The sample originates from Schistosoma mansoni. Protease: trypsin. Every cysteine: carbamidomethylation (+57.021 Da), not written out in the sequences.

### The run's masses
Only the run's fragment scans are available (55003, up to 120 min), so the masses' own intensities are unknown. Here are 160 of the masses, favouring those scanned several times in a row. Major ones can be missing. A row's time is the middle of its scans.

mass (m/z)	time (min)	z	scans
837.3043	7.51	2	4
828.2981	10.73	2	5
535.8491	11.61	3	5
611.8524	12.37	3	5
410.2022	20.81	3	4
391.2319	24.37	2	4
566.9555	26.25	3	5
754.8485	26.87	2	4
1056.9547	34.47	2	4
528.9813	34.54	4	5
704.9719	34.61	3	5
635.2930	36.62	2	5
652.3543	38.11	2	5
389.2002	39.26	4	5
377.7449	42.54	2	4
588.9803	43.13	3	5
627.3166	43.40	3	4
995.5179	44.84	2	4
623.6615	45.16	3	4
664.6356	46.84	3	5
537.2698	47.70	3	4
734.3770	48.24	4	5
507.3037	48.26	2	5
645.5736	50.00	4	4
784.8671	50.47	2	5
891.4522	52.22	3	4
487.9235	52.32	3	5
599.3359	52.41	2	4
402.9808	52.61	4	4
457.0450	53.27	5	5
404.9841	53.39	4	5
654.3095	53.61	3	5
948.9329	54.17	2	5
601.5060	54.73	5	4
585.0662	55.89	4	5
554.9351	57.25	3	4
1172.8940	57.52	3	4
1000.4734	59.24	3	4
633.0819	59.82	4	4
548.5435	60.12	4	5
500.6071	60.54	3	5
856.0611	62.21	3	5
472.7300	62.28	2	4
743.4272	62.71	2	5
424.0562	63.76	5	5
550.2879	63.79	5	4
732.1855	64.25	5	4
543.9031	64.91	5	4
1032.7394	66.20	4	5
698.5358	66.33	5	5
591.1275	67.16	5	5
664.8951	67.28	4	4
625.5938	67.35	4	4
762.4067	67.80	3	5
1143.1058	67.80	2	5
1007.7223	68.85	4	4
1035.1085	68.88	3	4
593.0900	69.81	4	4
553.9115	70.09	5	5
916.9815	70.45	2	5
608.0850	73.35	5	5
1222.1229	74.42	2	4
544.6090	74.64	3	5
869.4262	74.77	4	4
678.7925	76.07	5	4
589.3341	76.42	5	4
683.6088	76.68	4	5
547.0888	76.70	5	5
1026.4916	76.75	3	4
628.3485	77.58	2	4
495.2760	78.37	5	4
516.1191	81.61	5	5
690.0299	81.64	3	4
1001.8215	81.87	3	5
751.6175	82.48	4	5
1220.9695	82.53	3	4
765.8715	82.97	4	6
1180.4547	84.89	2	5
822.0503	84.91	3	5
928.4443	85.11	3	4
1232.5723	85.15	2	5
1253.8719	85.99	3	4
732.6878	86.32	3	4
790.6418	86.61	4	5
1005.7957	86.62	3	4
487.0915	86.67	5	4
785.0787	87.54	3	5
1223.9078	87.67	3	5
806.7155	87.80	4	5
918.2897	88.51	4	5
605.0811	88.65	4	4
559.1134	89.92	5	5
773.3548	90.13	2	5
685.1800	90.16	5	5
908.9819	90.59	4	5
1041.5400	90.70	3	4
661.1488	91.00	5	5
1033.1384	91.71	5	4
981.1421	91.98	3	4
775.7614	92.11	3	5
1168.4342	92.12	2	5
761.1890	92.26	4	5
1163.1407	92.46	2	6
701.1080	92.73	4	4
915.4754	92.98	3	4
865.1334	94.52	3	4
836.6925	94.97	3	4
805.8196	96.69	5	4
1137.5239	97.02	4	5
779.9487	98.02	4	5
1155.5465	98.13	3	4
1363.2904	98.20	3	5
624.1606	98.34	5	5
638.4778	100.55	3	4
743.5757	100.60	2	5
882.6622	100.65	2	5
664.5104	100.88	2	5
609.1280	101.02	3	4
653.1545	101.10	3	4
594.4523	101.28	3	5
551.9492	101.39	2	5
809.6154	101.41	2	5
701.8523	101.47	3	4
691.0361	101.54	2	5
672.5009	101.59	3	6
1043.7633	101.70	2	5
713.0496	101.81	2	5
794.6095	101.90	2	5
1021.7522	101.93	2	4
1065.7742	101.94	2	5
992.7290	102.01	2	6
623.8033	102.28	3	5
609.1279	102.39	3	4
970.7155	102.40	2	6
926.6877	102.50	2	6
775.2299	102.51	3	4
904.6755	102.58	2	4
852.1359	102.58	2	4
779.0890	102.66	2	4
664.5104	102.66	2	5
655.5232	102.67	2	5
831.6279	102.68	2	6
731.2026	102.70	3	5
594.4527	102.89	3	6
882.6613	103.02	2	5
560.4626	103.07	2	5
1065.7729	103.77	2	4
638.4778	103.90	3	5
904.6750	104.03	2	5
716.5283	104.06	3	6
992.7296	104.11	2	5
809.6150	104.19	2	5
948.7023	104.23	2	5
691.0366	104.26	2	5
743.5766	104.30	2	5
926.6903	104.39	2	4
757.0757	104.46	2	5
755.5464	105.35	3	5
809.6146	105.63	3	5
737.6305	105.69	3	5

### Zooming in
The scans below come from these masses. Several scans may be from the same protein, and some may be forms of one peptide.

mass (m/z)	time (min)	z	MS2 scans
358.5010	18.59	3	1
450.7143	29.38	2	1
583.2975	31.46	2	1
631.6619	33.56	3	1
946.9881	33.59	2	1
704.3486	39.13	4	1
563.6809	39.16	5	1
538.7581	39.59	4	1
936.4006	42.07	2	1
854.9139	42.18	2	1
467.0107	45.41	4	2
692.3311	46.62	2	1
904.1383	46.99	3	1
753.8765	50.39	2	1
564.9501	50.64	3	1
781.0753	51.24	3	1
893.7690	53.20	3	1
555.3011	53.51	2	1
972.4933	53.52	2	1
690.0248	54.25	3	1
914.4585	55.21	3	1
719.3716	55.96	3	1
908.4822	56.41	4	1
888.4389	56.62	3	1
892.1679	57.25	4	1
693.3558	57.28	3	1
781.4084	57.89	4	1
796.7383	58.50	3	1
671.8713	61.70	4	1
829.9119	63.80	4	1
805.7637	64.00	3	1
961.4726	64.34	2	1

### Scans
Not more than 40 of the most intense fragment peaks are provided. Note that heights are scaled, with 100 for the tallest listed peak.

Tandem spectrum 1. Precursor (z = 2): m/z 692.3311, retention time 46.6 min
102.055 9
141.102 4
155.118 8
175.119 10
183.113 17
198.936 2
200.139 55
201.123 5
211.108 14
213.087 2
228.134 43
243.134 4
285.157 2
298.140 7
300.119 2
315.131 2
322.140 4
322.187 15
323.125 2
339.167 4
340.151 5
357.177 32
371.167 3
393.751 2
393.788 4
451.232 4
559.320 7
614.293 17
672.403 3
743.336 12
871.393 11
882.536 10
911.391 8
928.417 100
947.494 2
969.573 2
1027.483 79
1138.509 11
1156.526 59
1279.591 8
Peak labels:
  175.12 y1
  322.19 y2
  451.23 y3
  614.29 y4
  743.34 y5
  871.39 y6
  928.42 y7
  1027.48 y8
  1156.53 y9
  228.13 b2
  357.18 b3
  911.39 y7-NH3
  1138.51 y9-H2O
  211.11 b2-NH3
  339.17 b3-H2O
  340.15 b3-NH3
  200.14 a2
  243.13 LE internal
  285.16 VGQ internal
  315.13 GQE internal
  102.06 imm E
Peptide call: NLEVGQEYEFR (confidence 0.99)
From: non-specific serine/threonine protein kinase (A0A5K4ELN3)
Likely interfering peptide: SNPDSPIISISPR/2 at m/z 691.87, with y5 559.32, y6 672.40, y8 882.54, y9 969.57

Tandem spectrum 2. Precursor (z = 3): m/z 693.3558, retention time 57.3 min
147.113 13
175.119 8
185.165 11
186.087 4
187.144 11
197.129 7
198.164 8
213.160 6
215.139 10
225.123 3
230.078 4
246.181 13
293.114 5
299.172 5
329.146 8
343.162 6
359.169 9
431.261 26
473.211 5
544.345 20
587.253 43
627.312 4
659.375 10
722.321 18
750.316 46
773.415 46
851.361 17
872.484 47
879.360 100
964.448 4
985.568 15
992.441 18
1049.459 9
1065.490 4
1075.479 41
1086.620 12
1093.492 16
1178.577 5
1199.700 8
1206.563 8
Peak labels:
  147.11 y1
  246.18 y2
  431.26 y4
  544.35 y5
  659.38 y6
  773.42 y7
  872.48 y8
  985.57 y9
  1086.62 y10
  1199.70 y11
  359.17 b3
  473.21 b5
  587.25 b6
  750.32 b7
  879.36 b8
  992.44 b9
  1093.49 b10
  1075.48 b10-H2O
  722.32 a7
  851.36 a8
  964.45 a9
  1065.49 a10
  185.17 LV-CO internal
  186.09 GQ internal
  187.14 LT-CO internal
  197.13 LT-H2O internal
  213.16 LV internal
  215.14 LT internal
  230.08 ND internal
  293.11 YE internal
  299.17 LGQ internal
  329.15 VND internal
  343.16 NDL internal
Peptide call: RSDGGNYELTLVNDLGQVK (confidence 0.99)
From: non-specific serine/threonine protein kinase (A0A5K4ELN3)

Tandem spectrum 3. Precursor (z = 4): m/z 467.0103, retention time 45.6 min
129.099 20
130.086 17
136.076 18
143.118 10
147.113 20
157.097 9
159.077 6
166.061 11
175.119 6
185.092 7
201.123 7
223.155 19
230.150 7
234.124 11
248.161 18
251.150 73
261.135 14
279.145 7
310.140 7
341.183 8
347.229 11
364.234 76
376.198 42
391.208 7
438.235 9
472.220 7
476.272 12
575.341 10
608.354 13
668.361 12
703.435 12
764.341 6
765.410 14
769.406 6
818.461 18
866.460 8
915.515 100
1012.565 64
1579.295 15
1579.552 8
Peak labels:
  147.11 y1
  248.16 y2
  347.23 y3
  476.27 y4
  575.34 y5
  703.44 y6
  818.46 y7
  915.52 y8
  1012.57 y9
  251.15 b2
  364.23 b3
  608.35 b5
  130.09 y1-NH3
  230.15 y2-H2O
  223.16 a2
  157.10 SP-CO internal
  159.08 TG internal
  185.09 SP internal
  201.12 VT internal
  310.14 PPD internal
  341.18 PDK internal
  438.24 PPDK internal
  668.36 PDKVEV internal
Peptide call: IHIPFTGSPPDKVEVTK (confidence 0.99)
From: non-specific serine/threonine protein kinase (A0A5K4ELN3)

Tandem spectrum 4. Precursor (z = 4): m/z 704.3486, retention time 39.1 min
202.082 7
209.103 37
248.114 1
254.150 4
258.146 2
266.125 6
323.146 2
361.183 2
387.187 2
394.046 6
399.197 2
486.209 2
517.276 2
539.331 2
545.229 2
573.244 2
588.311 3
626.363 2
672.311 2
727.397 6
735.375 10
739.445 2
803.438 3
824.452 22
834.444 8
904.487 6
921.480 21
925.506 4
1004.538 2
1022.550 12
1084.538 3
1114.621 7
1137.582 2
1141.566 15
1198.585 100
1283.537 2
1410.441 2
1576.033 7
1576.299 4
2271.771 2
Peak labels:
  803.44 y6
  904.49 y7
  1114.62 y9
  202.08 b2
  258.15 y2-H2O
  1198.59 y21-H2O++
Peptide call: NSAQLSWNKPEDDGGTPITHYKVEK (confidence 0.60); alternatively another sequence or form (confidence 0.40)
From: non-specific serine/threonine protein kinase (A0A5K4ELN3), if the peptide is right
Likely interfering peptide: GTLDPTPPPTDGIK/2 at m/z 704.87, with b4 387.19, y7 727.40, y8 824.45, y10 1022.55, y11 1137.58

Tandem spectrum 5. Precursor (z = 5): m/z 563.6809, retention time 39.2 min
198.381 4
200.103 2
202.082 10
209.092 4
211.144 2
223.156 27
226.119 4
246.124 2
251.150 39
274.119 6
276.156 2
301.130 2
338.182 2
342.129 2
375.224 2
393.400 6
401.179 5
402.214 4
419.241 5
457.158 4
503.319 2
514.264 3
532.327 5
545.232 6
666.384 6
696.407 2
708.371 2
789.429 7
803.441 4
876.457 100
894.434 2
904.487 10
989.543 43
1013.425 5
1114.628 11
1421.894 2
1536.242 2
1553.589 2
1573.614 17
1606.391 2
Peak labels:
  276.16 y2
  375.22 y3
  503.32 y4
  666.38 y5
  803.44 y6
  904.49 y7
  1114.63 y9
  202.08 b2
  401.18 b4
  514.26 b5
Peptide call: NSAQLSWNKPEDDGGTPITHYKVEK (confidence 0.90)
From: non-specific serine/threonine protein kinase (A0A5K4ELN3)

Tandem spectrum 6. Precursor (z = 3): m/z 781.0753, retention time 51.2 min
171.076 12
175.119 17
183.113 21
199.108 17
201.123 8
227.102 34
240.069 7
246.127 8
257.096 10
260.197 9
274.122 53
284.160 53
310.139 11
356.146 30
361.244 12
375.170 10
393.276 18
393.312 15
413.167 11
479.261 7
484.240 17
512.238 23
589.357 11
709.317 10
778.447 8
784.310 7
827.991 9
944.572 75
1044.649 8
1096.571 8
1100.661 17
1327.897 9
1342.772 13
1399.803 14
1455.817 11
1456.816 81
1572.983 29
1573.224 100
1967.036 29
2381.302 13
Peak labels:
  260.20 y2
  361.24 y3
  589.36 y5
  944.57 y9
  1100.66 y11
  1455.82 y16
  1967.04 y21
  274.12 b2
  375.17 b3
  246.13 a2
  356.15 PEE internal
  413.17 PEEG internal
  512.24 PEEGV internal
Peptide call: ICTPEEGVGGPGSGVGGLKDITLK (confidence 0.90)
From: non-specific serine/threonine protein kinase (A0A5K4ELN3)

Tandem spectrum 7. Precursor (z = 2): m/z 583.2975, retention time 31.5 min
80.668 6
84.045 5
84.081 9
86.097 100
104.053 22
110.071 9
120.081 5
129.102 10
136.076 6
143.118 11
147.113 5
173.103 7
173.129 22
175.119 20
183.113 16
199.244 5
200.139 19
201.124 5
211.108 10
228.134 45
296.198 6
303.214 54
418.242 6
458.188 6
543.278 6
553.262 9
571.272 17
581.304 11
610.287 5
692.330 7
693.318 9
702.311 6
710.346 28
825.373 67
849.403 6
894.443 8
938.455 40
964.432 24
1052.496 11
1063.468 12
Peak labels:
  175.12 y1
  303.21 y2
  418.24 y3
  581.30 y4
  710.35 y5
  825.37 y6
  938.46 y7
  1052.50 y8
  228.13 b2
  692.33 y5-H2O
  693.32 y5-NH3
  211.11 b2-NH3
  200.14 a2
  84.05 imm E-H2O
  84.08 imm K-NH3
  86.10 imm L/I
  136.08 imm Y
Peptide call: LNIDEYDKR (confidence 0.99)
From: non-specific serine/threonine protein kinase (A0A5K4ELN3)

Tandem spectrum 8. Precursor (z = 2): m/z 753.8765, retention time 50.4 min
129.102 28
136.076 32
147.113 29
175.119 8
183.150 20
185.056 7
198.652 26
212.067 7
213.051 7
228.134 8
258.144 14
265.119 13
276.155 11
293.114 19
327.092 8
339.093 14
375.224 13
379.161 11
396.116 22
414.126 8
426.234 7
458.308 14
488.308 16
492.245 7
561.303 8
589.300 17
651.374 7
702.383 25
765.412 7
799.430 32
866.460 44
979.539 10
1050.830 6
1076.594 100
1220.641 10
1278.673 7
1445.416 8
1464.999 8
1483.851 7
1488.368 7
Peak labels:
  147.11 y1
  276.16 y2
  375.22 y3
  488.31 y4
  651.37 y5
  765.41 y6
  866.46 y7
  979.54 y8
  1076.59 y9
  1220.64 y11
  129.10 y1-H2O
  258.14 y2-H2O
  212.07 b2-H2O
  213.05 b2-NH3
  327.09 b4-NH3
  414.13 b5-NH3
  379.16 TNY internal
  426.23 PITN internal
  492.25 ITNY internal
  589.30 PITNY internal
  702.38 PITNYI internal
  136.08 imm Y
Peptide call: DNGGSPITNYIVEK (confidence 0.99)
From: non-specific serine/threonine protein kinase (A0A5K4ELN3)

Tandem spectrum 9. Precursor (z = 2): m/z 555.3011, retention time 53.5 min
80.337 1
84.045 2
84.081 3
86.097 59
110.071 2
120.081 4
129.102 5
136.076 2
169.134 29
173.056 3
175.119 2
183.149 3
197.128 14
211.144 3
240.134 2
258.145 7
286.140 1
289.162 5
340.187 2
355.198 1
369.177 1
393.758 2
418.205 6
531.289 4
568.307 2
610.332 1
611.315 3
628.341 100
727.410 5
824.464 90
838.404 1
Peak labels:
  175.12 y1
  289.16 y3
  418.21 y4
  531.29 y5
  628.34 y6
  727.41 y7
  824.46 y8
  173.06 b2
  286.14 b3
  610.33 y6-H2O
  611.32 y6-NH3
  258.15 a3
  169.13 PV-CO internal
  183.15 IP-CO internal
  197.13 PV internal
  211.14 IP internal
  340.19 PLE internal
  84.05 imm E-H2O
  86.10 imm L/I
Peptide call: N(+0.98)GIPVPLEGGR (confidence 0.98)
From: non-specific serine/threonine protein kinase (A0A5K4ELN3)

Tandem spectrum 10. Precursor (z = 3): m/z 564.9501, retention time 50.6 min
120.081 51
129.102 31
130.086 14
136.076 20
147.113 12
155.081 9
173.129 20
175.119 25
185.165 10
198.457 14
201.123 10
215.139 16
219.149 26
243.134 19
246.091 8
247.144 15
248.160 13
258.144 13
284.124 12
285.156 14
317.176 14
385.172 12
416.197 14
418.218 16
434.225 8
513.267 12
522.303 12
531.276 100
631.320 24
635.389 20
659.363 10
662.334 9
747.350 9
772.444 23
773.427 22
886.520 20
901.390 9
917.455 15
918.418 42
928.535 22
Peak labels:
  147.11 y1
  248.16 y2
  434.23 y4
  531.28 y5
  747.35 y7
  918.42 y9
  247.14 b2
  662.33 b6
  129.10 y1-H2O
  130.09 y1-NH3
  513.27 y5-H2O
  901.39 y9-NH3
  219.15 a2
  155.08 PG internal
  246.09 NM internal
  284.12 EPG internal
  285.16 AVN internal
  385.17 PGET internal
  416.20 AVNM internal
  120.08 imm F
Peptide call: VFAVNMIGNSEPGETK (confidence 0.90)
From: non-specific serine/threonine protein kinase (A0A5K4ELN3)

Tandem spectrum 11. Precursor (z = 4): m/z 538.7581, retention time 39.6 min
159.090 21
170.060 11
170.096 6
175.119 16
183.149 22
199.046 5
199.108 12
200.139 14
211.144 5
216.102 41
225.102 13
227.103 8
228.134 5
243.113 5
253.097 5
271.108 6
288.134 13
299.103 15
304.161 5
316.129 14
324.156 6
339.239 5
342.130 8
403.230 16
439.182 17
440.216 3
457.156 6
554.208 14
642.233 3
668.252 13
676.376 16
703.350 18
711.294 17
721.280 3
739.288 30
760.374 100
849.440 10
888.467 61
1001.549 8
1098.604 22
Peak labels:
  175.12 y1
  304.16 y2
  403.23 y3
  703.35 y5
  760.37 y6
  888.47 y7
  1001.55 y8
  1098.60 y9
  316.13 b2
  288.13 a2
  183.15 PI-CO internal
  199.11 EP-CO internal
  211.14 PI internal
  227.10 EP internal
  324.16 EPP internal
  339.24 PIK internal
  342.13 PED internal
  439.18 PPED internal
  457.16 PEDD internal
  554.21 PPEDD internal
  159.09 imm W
Peptide call: WEPPEDDGGAPIKGYHVER (confidence 0.99)
From: non-specific serine/threonine protein kinase (A0A5K4ELN3)

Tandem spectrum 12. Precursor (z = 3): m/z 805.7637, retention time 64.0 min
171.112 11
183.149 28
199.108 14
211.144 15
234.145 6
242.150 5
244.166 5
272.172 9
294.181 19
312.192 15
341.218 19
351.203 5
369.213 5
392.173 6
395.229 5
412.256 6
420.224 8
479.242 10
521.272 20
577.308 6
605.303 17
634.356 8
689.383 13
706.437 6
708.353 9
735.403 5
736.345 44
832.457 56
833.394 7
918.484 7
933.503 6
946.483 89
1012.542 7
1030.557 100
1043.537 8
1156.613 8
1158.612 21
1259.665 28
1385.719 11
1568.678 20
Peak labels:
  234.15 y2
  420.22 y3
  521.27 y4
  634.36 y5
  735.40 y6
  832.46 y7
  933.50 y8
  1030.56 y9
  1158.61 y11
  1259.67 y12
  605.30 b6
  736.35 b7
  833.39 b8
  946.48 b9
  1043.54 b10
  1156.61 b11
  1385.72 b14
  1012.54 y9-H2O
  577.31 a6
  708.35 a7
  918.48 a9
  171.11 PT-CO internal
  183.15 PL-CO internal
  199.11 PT internal
  211.14 PL internal
  294.18 PIT-H2O internal
  312.19 PIT internal
  369.21 PITG internal
  479.24 PLHM internal
  689.38 PLHMPI internal
Peptide call: AGEPLHMPIPITGAPTPTITWSK (confidence 0.99)
From: non-specific serine/threonine protein kinase (A0A5K4ELN3)

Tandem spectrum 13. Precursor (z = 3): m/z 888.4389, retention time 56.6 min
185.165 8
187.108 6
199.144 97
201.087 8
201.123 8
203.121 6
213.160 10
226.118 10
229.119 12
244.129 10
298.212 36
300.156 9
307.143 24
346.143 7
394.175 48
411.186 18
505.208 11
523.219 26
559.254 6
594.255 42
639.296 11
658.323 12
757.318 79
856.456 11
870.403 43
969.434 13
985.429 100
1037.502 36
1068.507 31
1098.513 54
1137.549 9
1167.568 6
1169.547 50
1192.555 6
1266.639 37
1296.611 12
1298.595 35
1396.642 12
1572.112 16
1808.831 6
Peak labels:
  307.14 y2
  394.18 y3
  523.22 y4
  594.26 y5
  757.32 y6
  870.40 y7
  985.43 y8
  1098.51 y9
  1169.55 y10
  1298.60 y11
  199.14 b2
  298.21 b3
  856.46 b8
  1266.64 b12
  505.21 y4-H2O
  201.09 EA internal
  201.12 VE-CO internal
  229.12 VE internal
  244.13 DK internal
  300.16 VEA internal
  346.14 VMD internal
  411.19 PPTD internal
  639.30 PPTDVE internal
Peptide call: VVVMDKPSPPTDVEAIDIYAESCK (confidence 0.99)
From: non-specific serine/threonine protein kinase (A0A5K4ELN3)

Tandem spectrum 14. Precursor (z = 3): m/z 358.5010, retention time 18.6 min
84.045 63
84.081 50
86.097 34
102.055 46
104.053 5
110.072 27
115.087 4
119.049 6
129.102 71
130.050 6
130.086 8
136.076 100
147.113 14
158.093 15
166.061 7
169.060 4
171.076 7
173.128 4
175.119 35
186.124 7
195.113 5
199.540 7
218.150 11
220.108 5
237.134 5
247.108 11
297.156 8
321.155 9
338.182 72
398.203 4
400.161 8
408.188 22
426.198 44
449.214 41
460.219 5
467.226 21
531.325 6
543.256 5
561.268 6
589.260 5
Peak labels:
  175.12 y1
  338.18 y2
  467.23 y3
  158.09 y1-NH3
  321.16 y2-NH3
  449.21 y3-H2O
  169.06 b2-H2O
  297.16 b3-H2O
  426.20 b4-H2O
  589.26 b5-H2O
  102.06 a1
  186.12 GK internal
  84.05 imm E-H2O
  84.08 imm K-NH3
  136.08 imm Y
Peptide call: EGKEYEYR (confidence 0.90)
From: non-specific serine/threonine protein kinase (A0A5K4ELN3)

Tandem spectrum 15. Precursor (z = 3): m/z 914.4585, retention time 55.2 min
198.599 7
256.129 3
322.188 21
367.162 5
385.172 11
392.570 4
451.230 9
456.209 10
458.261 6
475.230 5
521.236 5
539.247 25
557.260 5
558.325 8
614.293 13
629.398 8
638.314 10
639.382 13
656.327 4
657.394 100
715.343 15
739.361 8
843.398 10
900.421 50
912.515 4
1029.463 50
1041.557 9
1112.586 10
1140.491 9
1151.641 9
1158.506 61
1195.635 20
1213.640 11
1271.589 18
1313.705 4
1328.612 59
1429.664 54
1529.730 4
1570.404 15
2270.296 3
Peak labels:
  322.19 y2
  451.23 y3
  614.29 y4
  715.34 y5
  843.40 y6
  900.42 y7
  1029.46 y8
  1158.51 y9
  1271.59 y10
  1328.61 y11
  1429.66 y12
  558.33 b6
  657.39 b7
  912.52 b10
  1041.56 b11
  1112.59 b12
  1213.64 b13
  1140.49 y9-H2O
  639.38 b7-H2O
  1195.64 b13-H2O
  629.40 a7
  256.13 PGT internal
  385.17 PGTE internal
  456.21 PGTEA internal
  557.26 PGTEAT internal
Peptide call: KATGSLVPGTEATVTGIEEGQTYEFR (confidence 0.99)
From: non-specific serine/threonine protein kinase (A0A5K4ELN3)

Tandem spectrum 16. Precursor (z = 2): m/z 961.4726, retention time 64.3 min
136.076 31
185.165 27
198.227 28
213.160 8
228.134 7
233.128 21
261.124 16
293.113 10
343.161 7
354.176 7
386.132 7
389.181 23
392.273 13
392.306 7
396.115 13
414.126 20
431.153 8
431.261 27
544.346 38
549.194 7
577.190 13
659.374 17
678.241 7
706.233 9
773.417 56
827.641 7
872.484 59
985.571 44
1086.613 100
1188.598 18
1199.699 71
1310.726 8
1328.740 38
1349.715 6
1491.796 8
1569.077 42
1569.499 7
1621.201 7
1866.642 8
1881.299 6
Compared with scan 2, this peptide measures about 156.11 Da lighter. Shared peaks include that scan's y4, y5, y6, y7, y8, y9, y10 and y11.
Peak labels:
  431.26 y4
  544.35 y5
  659.37 y6
  773.42 y7
  872.48 y8
  985.57 y9
  1086.61 y10
  1199.70 y11
  1328.74 y12
  1491.80 y13
  431.15 b5
  1310.73 y12-H2O
  414.13 b5-NH3
  577.19 b6-NH3
  706.23 b7-NH3
  185.17 LV-CO internal
  213.16 LV internal
  228.13 QV internal
  293.11 YE internal
  343.16 NDL internal
  136.08 imm Y
Peptide call: SDGGNYELTLVNDLGQVK (confidence 0.90)
From: non-specific serine/threonine protein kinase (A0A5K4ELN3)

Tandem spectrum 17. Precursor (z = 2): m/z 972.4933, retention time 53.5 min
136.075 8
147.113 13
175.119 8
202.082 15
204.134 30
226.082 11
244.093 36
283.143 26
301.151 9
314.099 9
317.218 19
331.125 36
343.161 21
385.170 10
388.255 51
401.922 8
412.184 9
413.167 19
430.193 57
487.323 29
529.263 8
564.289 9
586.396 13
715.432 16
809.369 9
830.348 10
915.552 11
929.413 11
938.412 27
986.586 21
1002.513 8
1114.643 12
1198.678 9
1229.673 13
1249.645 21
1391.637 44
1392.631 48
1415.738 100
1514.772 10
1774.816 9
Peak labels:
  147.11 y1
  204.13 y2
  317.22 y3
  388.26 y4
  487.32 y5
  586.40 y6
  715.43 y7
  915.55 y9
  986.59 y10
  1114.64 y11
  1229.67 y12
  1415.74 y14
  301.15 b3
  430.19 b4
  529.26 b5
  830.35 b8
  283.14 b3-H2O
  412.18 b4-H2O
  413.17 b4-NH3
  202.08 SN internal
  226.08 NE-H2O internal
  244.09 NE internal
  331.13 SNE internal
  343.16 NEV internal
Peptide call: VSNEVGEDQASIEVVALGK (confidence 0.90)
From: non-specific serine/threonine protein kinase (A0A5K4ELN3)

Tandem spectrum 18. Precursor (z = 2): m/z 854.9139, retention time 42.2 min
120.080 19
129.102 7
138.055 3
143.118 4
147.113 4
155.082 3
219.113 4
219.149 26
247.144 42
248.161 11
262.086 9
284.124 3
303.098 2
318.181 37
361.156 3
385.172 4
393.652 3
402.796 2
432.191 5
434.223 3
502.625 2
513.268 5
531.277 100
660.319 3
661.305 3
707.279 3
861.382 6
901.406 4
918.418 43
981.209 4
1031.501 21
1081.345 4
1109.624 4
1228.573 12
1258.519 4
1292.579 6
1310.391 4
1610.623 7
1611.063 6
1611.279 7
Relative to scan 10, the neutral mass is about 15.98 Da heavier. Recurring here: scan 10's b2, y1, y2, y4, y5 and y9.
Peak labels:
  147.11 y1
  248.16 y2
  434.22 y4
  531.28 y5
  660.32 y6
  918.42 y9
  1031.50 y10
  1292.58 y12
  247.14 b2
  318.18 b3
  129.10 y1-H2O
  513.27 y5-H2O
  1228.57 y12-CH4SO
  661.31 b6-NH3
  219.15 a2
  155.08 PG internal
  219.11 FA internal
  262.09 NM(+15.99) internal
  284.12 EPG internal
  361.16 VNM(+15.99) internal
  385.17 PGET internal
  432.19 AVNM(+15.99) internal
  120.08 imm F
Peptide call: VFAVNM(+15.99)IGNSEPGETK (confidence 0.99)
From: non-specific serine/threonine protein kinase (A0A5K4ELN3)

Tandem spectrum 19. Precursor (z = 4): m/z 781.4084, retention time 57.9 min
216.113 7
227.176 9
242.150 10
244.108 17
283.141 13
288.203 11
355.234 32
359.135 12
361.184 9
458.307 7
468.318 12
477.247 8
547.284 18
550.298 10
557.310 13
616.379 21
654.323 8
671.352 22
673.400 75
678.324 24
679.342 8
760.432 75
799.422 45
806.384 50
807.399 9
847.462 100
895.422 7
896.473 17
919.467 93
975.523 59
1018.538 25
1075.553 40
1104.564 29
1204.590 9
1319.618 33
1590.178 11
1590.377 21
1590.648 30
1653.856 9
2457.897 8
Peak labels:
  288.20 y2
  458.31 y4
  616.38 y6
  673.40 y7
  760.43 y8
  847.46 y9
  975.52 y10
  1104.56 y11
  1653.86 y18
  227.18 b2
  355.23 b3
  468.32 b4
  799.42 b7
  896.47 b8
  242.15 IQ internal
  283.14 PAN internal
  477.25 PPPAN internal
  557.31 PPPPPA internal
Peptide call: LIQISDEPPPPPANPGPGGALEQSSGGTAVLR (confidence 0.90)
From: non-specific serine/threonine protein kinase (A0A5K4ELN3)
Likely interfering peptide: GWDEGVIQMSVGER/2 at m/z 781.87, with b2 244.11, b3 359.14, y3 361.18, y5 547.28, y6 678.32, y7 806.38, y8 919.47, y9 1018.54, y10 1075.55, y12 1319.62

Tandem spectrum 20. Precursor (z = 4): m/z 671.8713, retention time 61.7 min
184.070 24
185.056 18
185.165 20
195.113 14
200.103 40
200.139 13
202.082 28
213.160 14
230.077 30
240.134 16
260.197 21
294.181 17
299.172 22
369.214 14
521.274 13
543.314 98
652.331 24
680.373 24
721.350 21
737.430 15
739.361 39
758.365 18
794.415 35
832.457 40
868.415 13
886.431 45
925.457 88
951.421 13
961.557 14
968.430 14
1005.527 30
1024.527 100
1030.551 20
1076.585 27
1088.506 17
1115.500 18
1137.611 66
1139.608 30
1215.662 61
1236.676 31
Compared with scan 12, this peptide measures about 269.19 Da heavier. Shared peaks include that scan's y4, y7 and y9. Moved by the same mass: scan 12's b7 to 1005.53 (b9 here), b9 to 1215.66 (b11 here).
Peak labels:
  521.27 y4
  832.46 y7
  1030.55 y9
  737.43 b7
  369.21 b7++
  1005.53 b9
  1215.66 b11
Peptide call: LRAGEPLHMPIPITGAPTPTITWSK (confidence 0.90)
From: non-specific serine/threonine protein kinase (A0A5K4ELN3)
Likely interfering peptide: NDPPKEAESFMAQVIVMNHPGEIK/4 at m/z 671.08, with b2 230.08, y2 260.20, y5 543.31, y6 680.37, y7 794.42, y8 925.46, b9 968.43, y9 1024.53, b10 1115.50, y10 1137.61, y11 1236.68

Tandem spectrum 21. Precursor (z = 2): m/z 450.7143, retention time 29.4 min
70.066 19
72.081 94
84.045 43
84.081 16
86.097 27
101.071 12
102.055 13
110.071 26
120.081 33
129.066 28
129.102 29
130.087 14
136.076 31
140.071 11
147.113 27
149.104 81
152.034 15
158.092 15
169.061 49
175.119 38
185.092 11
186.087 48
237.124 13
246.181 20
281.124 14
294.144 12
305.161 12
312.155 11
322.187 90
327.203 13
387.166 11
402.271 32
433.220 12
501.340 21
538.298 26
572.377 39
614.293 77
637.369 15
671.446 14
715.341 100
Compared with scan 15, this peptide measures about 1840.94 Da lighter. Recurring here: scan 15's y2, y4 and y5.
Peak labels:
  175.12 y1
  322.19 y2
  614.29 y4
  715.34 y5
  186.09 b2
  305.16 y2-NH3
  433.22 y3-H2O
  169.06 b2-NH3
  158.09 a2
  84.05 imm E-H2O
  101.07 imm Q
  102.06 imm E
  120.08 imm F
  136.08 imm Y
Peptide call: GQTYEFR (confidence 0.98)
From: non-specific serine/threonine protein kinase (A0A5K4ELN3)
Likely interfering peptide: QTVAVGVVK/2 at m/z 450.78, with y1 147.11, y2 246.18, y4 402.27, y5 501.34, y6 572.38, y7 671.45

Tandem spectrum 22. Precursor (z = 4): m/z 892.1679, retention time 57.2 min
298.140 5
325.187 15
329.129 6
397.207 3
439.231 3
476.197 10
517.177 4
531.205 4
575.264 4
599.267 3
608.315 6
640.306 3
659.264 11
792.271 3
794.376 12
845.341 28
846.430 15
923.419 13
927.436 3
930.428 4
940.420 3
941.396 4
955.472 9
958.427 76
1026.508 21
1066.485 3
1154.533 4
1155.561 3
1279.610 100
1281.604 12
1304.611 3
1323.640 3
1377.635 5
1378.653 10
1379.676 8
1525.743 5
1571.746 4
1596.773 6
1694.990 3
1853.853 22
Peak labels:
  608.32 y5
  794.38 y7
  923.42 y8
  1279.61 y11
  640.31 y11++
  1378.65 y12
  1525.74 y13
  1596.77 y14
  1853.85 y16
  927.44 y16++
  1304.61 y23++
  531.21 b5
  659.26 b6
  845.34 b7
  958.43 b8
  1154.53 b10
  940.42 b8-H2O
  941.40 b8-NH3
  1377.64 b24-H2O++
  930.43 a8
  325.19 PVQ internal
  329.13 PCA internal
  439.23 PVQN internal
  476.20 PCAF internal
  575.26 PCAFV internal
Peptide call: KGDDDQWIPVQNTTNPCAFVPMKEGETGQFR (confidence 0.90)
From: non-specific serine/threonine protein kinase (A0A5K4ELN3)

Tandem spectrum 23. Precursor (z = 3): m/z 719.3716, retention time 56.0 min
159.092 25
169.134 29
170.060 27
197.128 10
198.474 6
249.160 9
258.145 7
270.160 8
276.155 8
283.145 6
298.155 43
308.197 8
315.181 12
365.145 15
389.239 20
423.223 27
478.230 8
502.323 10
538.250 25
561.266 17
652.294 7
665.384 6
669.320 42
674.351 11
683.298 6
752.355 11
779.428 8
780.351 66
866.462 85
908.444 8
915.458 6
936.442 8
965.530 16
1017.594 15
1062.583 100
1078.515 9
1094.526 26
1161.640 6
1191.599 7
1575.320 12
Peak labels:
  276.16 y2
  389.24 y3
  502.32 y4
  665.38 y5
  779.43 y6
  866.46 y7
  965.53 y8
  1062.58 y9
  315.18 b2
  1094.53 b10
  258.15 y2-H2O
  298.16 b2-NH3
  169.13 PV-CO internal
  197.13 PV internal
  308.20 PPL internal
  365.15 SNY internal
  423.22 PPLD internal
  478.23 SNYI internal
  538.25 PPLDD internal
  561.27 PVSNY internal
  674.35 PVSNYI internal
  159.09 imm W
Peptide call: WKPPLDDGGQPVSNYILEK (confidence 0.99)
From: non-specific serine/threonine protein kinase (A0A5K4ELN3)

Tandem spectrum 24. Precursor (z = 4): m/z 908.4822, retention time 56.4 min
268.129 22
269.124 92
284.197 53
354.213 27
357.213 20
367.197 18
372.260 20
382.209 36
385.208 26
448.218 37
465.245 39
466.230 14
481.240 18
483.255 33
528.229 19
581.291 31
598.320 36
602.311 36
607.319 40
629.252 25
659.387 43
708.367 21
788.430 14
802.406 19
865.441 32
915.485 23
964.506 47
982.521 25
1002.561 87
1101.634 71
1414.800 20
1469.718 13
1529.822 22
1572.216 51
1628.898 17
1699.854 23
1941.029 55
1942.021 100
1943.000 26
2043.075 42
Peak labels:
  372.26 y3
  659.39 y5
  788.43 y6
  1002.56 y8
  1101.63 y9
  1414.80 y12
  1529.82 y13
  1628.90 y14
  1942.02 y17
  2043.08 y18
  284.20 b3
  598.32 b6
  982.52 b10
  581.29 b6-NH3
  865.44 b9-H2O
  964.51 b10-H2O
  269.12 PGN internal
  382.21 PGNL internal
  385.21 PSTV internal
  483.26 PGNLT internal
  528.23 PTDVD internal
Peptide call: AIVAENPSTVPGAPGNLTPTDVDANKVTLEWTKPK (confidence 0.90)
From: non-specific serine/threonine protein kinase (A0A5K4ELN3)

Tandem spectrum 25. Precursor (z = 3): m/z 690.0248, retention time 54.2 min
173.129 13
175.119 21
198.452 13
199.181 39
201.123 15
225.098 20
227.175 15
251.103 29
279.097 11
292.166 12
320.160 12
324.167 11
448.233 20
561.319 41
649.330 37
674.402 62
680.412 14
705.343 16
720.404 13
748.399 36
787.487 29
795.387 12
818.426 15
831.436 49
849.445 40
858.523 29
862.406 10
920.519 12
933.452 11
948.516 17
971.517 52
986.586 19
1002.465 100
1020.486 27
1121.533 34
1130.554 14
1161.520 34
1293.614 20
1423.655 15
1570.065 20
Peak labels:
  175.12 y1
  1002.47 y8
  1130.55 y9
  1293.61 y10
  227.18 b2
  199.18 a2
  320.16 GYV internal
Peptide call: IIGYVVEYKPVNSDEWR with an M+1 precursor (confidence 0.90)
From: non-specific serine/threonine protein kinase (A0A5K4ELN3)

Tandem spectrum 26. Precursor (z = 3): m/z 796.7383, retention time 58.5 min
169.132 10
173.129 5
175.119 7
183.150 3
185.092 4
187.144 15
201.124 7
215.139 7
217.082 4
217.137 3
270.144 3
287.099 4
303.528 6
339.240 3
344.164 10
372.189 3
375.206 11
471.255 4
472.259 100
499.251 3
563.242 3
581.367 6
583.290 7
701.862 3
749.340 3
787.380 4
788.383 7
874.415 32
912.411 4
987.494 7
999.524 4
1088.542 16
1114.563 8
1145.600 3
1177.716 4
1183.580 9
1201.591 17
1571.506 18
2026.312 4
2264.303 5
Peak labels:
  375.21 y3
  472.26 y4
  787.38 y6
  874.42 y7
  987.49 y8
  1088.54 y9
  339.24 b3
  581.37 b5
  999.52 b9
  1114.56 b10
  1201.59 b11
  583.29 y5-H2O
  1183.58 b11-H2O
  173.13 VT-CO internal
  187.14 TL-CO internal
  201.12 VT internal
  215.14 TL internal
  217.08 TD internal
Peptide call: KPIIETTTDDSVTLSWEPPMK (confidence 0.99)
From: non-specific serine/threonine protein kinase (A0A5K4ELN3)

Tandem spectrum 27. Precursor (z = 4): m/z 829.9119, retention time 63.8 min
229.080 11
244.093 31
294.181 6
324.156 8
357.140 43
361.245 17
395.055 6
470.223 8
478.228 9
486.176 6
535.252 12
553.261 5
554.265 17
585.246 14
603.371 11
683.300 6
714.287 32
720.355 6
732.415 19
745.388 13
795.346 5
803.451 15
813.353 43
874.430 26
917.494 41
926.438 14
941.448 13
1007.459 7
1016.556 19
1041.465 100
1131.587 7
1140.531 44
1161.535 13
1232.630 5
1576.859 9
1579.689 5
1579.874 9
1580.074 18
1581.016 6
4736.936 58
Peak labels:
  361.25 y3
  603.37 y5
  732.42 y6
  803.45 y7
  917.49 y8
  1016.56 y9
  1131.59 y10
  1232.63 y11
  486.18 b4
  585.25 b5
  714.29 b6
  813.35 b7
  926.44 b8
  1041.47 b9
  1140.53 b10
  795.35 b7-H2O
  324.16 PPE internal
  478.23 PGPPE internal
  535.25 PGPPEG internal
Peptide call: TSCHVEVLDVPGPPEGPLEATDVNAEEITLK (confidence 0.99)
From: non-specific serine/threonine protein kinase (A0A5K4ELN3)

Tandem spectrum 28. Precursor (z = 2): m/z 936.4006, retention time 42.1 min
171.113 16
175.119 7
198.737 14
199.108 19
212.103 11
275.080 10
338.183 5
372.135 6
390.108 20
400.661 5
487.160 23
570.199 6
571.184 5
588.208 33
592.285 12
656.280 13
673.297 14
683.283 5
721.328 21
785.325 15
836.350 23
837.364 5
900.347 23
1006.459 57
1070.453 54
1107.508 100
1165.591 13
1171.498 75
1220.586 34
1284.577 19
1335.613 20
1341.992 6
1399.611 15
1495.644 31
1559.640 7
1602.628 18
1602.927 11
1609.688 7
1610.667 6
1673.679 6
Peak labels:
  175.12 y1
  338.18 y2
  656.28 y5
  785.33 y6
  900.35 y7
  1070.45 y9
  1171.50 y10
  1284.58 y11
  1399.61 y12
  1559.64 y13
  1673.68 y14
  199.11 b2
  588.21 b5
  592.29 y5-CH4SO
  721.33 y6-CH4SO
  836.35 y7-CH4SO
  1006.46 y9-CH4SO
  1107.51 y10-CH4SO
  1220.59 y11-CH4SO
  1335.61 y12-CH4SO
  1495.64 y13-CH4SO
  1609.69 y14-CH4SO
  570.20 b5-H2O
  571.18 b5-NH3
  683.28 b6-H2O
  171.11 a2
  212.10 PN internal
  275.08 NC internal
  372.14 PNC internal
  390.11 NCD internal
  487.16 PNCD internal
Peptide call: TPNCDITGLDEGNM(+15.99)YR (confidence 0.99)
From: non-specific serine/threonine protein kinase (A0A5K4ELN3)

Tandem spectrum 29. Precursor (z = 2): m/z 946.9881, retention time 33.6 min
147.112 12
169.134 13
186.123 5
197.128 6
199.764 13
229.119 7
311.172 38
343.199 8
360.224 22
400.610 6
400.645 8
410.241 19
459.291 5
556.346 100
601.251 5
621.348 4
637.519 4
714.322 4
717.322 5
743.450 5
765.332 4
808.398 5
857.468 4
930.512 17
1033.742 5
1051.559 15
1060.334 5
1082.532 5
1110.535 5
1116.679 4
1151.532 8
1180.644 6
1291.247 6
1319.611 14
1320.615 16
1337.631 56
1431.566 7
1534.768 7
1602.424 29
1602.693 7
Peak labels:
  147.11 y1
  360.22 y3
  459.29 y4
  556.35 y5
  857.47 y8
  1051.56 y10
  229.12 b2
  714.32 b6
  1151.53 b10
  1337.63 b12
  343.20 y3-NH3
  1534.77 y14-NH3
  1319.61 b12-H2O
  1320.62 b12-NH3
  169.13 VP-CO internal
  186.12 KG internal
  197.13 VP internal
  311.17 PVN internal
  410.24 VPVN internal
Peptide call: IDLENEKGHDSVPVNVK (confidence 0.99)
From: non-specific serine/threonine protein kinase (A0A5K4ELN3)

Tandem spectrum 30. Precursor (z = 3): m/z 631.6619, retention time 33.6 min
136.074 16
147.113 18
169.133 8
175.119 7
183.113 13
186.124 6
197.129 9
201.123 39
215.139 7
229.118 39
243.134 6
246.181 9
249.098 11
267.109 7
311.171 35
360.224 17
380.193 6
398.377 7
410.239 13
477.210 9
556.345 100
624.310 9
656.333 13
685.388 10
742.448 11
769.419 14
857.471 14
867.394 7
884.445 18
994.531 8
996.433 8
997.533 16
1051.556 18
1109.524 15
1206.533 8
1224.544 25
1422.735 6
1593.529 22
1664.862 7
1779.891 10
The same neutral mass as scan 29, in a different charge state and at about the same time. The peaks in common include scan 29's b2, y1, y3, y5, y8 and y10.
Peak labels:
  147.11 y1
  246.18 y2
  360.22 y3
  556.35 y5
  742.45 y7
  857.47 y8
  994.53 y9
  1051.56 y10
  1422.74 y13
  1664.86 y15
  1779.89 y16
  229.12 b2
  201.12 a2
  169.13 VP-CO internal
  186.12 KG internal
  197.13 VP internal
  215.14 LE-CO internal
  243.13 LE internal
  311.17 PVN internal
  410.24 VPVN internal
Peptide call: IDLENEKGHDSVPVNVK (confidence 0.99)
From: non-specific serine/threonine protein kinase (A0A5K4ELN3)

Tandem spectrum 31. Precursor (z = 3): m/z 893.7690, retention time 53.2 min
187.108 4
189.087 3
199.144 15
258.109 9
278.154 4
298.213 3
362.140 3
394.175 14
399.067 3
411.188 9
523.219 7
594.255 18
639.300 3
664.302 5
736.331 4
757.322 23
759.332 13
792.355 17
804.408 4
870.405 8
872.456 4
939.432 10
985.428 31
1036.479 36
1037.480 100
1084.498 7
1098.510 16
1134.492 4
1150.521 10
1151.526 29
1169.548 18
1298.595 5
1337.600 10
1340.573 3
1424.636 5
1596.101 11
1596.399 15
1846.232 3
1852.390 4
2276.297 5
Against scan 13, this peptide measures about 15.99 Da heavier. Recurring here: that scan's y4, y5, y6, y7, y8, y9, y10 and y11. Moved by the same mass: scan 13's b8 to 872.46.
Peak labels:
  394.18 y3
  523.22 y4
  594.26 y5
  757.32 y6
  870.41 y7
  985.43 y8
  1098.51 y9
  1169.55 y10
  1298.60 y11
  199.14 b2
  298.21 b3
  872.46 b8
  939.43 y17-NH3++
  362.14 VM(+15.99)D internal
  411.19 PPTD internal
  639.30 PPTDVE internal
Peptide call: VVVM(+15.99)DKPSPPTDVEAIDIYAESCK (confidence 0.99)
From: non-specific serine/threonine protein kinase (A0A5K4ELN3)
Likely interfering peptide: STSSSWNPFGAQEEMK/2 at m/z 893.39, with b2 189.09, y2 278.15, y5 664.30, y7 792.36, y9 1036.48, y10 1150.52

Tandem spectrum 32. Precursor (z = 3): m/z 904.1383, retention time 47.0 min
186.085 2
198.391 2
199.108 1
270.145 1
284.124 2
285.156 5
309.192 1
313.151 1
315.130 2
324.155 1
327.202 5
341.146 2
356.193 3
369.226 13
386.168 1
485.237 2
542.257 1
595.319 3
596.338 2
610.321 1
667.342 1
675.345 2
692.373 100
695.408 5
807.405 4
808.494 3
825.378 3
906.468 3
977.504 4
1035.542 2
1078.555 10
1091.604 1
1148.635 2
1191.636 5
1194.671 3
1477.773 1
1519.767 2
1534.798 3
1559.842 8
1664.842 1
Peak labels:
  369.23 y3
  595.32 y5
  692.37 y6
  807.41 y7
  906.47 y8
  977.50 y9
  1078.56 y10
  1191.64 y11
  1559.84 y15
  285.16 b3
  356.19 b4
  485.24 b5
  542.26 b6
  825.38 b9
  675.35 b14++
  1519.77 b16
  199.11 PT internal
  270.15 PTA internal
  284.12 EGP internal
  309.19 PTK-H2O internal
  315.13 NAE internal
  324.16 PPE internal
  327.20 PTK internal
  341.15 EGPG internal
  596.34 PTKPTA internal
  610.32 PGEPTK internal
Peptide call: AVNAEGPGEPTKPTAVITAVDPPEPPR (confidence 0.99)
From: non-specific serine/threonine protein kinase (A0A5K4ELN3)

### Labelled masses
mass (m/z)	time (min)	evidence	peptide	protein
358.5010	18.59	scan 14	EGKEYEYR	non-specific serine/threonine protein kinase (A0A5K4ELN3)
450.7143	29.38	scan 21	GQTYEFR	non-specific serine/threonine protein kinase (A0A5K4ELN3)
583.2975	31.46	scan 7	LNIDEYDKR	non-specific serine/threonine protein kinase (A0A5K4ELN3)
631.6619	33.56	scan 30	IDLENEKGHDSVPVNVK	non-specific serine/threonine protein kinase (A0A5K4ELN3)
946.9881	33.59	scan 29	IDLENEKGHDSVPVNVK	non-specific serine/threonine protein kinase (A0A5K4ELN3)
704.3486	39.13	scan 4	NSAQLSWNKPEDDGGTPITHYKVEK (uncertain)	non-specific serine/threonine protein kinase (A0A5K4ELN3), if the peptide is right
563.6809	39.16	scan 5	NSAQLSWNKPEDDGGTPITHYKVEK	non-specific serine/threonine protein kinase (A0A5K4ELN3)
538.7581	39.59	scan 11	WEPPEDDGGAPIKGYHVER	non-specific serine/threonine protein kinase (A0A5K4ELN3)
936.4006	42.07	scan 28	TPNCDITGLDEGNM(+15.99)YR	non-specific serine/threonine protein kinase (A0A5K4ELN3)
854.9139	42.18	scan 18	VFAVNM(+15.99)IGNSEPGETK	non-specific serine/threonine protein kinase (A0A5K4ELN3)
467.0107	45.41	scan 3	IHIPFTGSPPDKVEVTK	non-specific serine/threonine protein kinase (A0A5K4ELN3)
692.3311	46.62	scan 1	NLEVGQEYEFR	non-specific serine/threonine protein kinase (A0A5K4ELN3)
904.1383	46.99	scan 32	AVNAEGPGEPTKPTAVITAVDPPEPPR	non-specific serine/threonine protein kinase (A0A5K4ELN3)
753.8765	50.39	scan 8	DNGGSPITNYIVEK	non-specific serine/threonine protein kinase (A0A5K4ELN3)
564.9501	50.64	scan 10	VFAVNMIGNSEPGETK	non-specific serine/threonine protein kinase (A0A5K4ELN3)
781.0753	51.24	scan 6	ICTPEEGVGGPGSGVGGLKDITLK	non-specific serine/threonine protein kinase (A0A5K4ELN3)
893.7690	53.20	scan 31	VVVM(+15.99)DKPSPPTDVEAIDIYAESCK	non-specific serine/threonine protein kinase (A0A5K4ELN3)
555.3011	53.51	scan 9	N(+0.98)GIPVPLEGGR	non-specific serine/threonine protein kinase (A0A5K4ELN3)
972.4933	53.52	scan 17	VSNEVGEDQASIEVVALGK	non-specific serine/threonine protein kinase (A0A5K4ELN3)
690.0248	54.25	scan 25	IIGYVVEYKPVNSDEWR with an M+1 precursor	non-specific serine/threonine protein kinase (A0A5K4ELN3)
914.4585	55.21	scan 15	KATGSLVPGTEATVTGIEEGQTYEFR	non-specific serine/threonine protein kinase (A0A5K4ELN3)
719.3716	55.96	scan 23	WKPPLDDGGQPVSNYILEK	non-specific serine/threonine protein kinase (A0A5K4ELN3)
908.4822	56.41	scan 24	AIVAENPSTVPGAPGNLTPTDVDANKVTLEWTKPK	non-specific serine/threonine protein kinase (A0A5K4ELN3)
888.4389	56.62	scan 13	VVVMDKPSPPTDVEAIDIYAESCK	non-specific serine/threonine protein kinase (A0A5K4ELN3)
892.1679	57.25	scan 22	KGDDDQWIPVQNTTNPCAFVPMKEGETGQFR	non-specific serine/threonine protein kinase (A0A5K4ELN3)
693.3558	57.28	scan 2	RSDGGNYELTLVNDLGQVK	non-specific serine/threonine protein kinase (A0A5K4ELN3)
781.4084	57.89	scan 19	LIQISDEPPPPPANPGPGGALEQSSGGTAVLR	non-specific serine/threonine protein kinase (A0A5K4ELN3)
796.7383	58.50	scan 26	KPIIETTTDDSVTLSWEPPMK	non-specific serine/threonine protein kinase (A0A5K4ELN3)
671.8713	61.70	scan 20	LRAGEPLHMPIPITGAPTPTITWSK	non-specific serine/threonine protein kinase (A0A5K4ELN3)
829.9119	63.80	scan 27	TSCHVEVLDVPGPPEGPLEATDVNAEEITLK	non-specific serine/threonine protein kinase (A0A5K4ELN3)
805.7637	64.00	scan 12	AGEPLHMPIPITGAPTPTITWSK	non-specific serine/threonine protein kinase (A0A5K4ELN3)
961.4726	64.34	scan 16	SDGGNYELTLVNDLGQVK	non-specific serine/threonine protein kinase (A0A5K4ELN3)

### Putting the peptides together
- Scans 1, 2, 3, 5, 6, 7, 8, 9, 10, 11, 12, 13, 14, 15, 16, 17, 18, 19, 20, 21, 22, 23, 24, 25, 26, 27, 28, 29, 30, 31 and 32: 28 peptides of non-specific serine/threonine protein kinase (A0A5K4ELN3). These scans cover residues 1331-1349, 1365-1389, 1471-1489, 1517-1524, 1569-1593, 1643-1666, 1721-1736, 1754-1762, 1795-1820, 1887-1917, 1920-1970, 2004-2035, 2041-2109, 2133-2143, 2176-2196, 2289-2316, 2343-2359, 2390-2403, 2420-2435, 2455-2489 and 2496-2512 of its 6393 residues. Scan 4 may belong here too.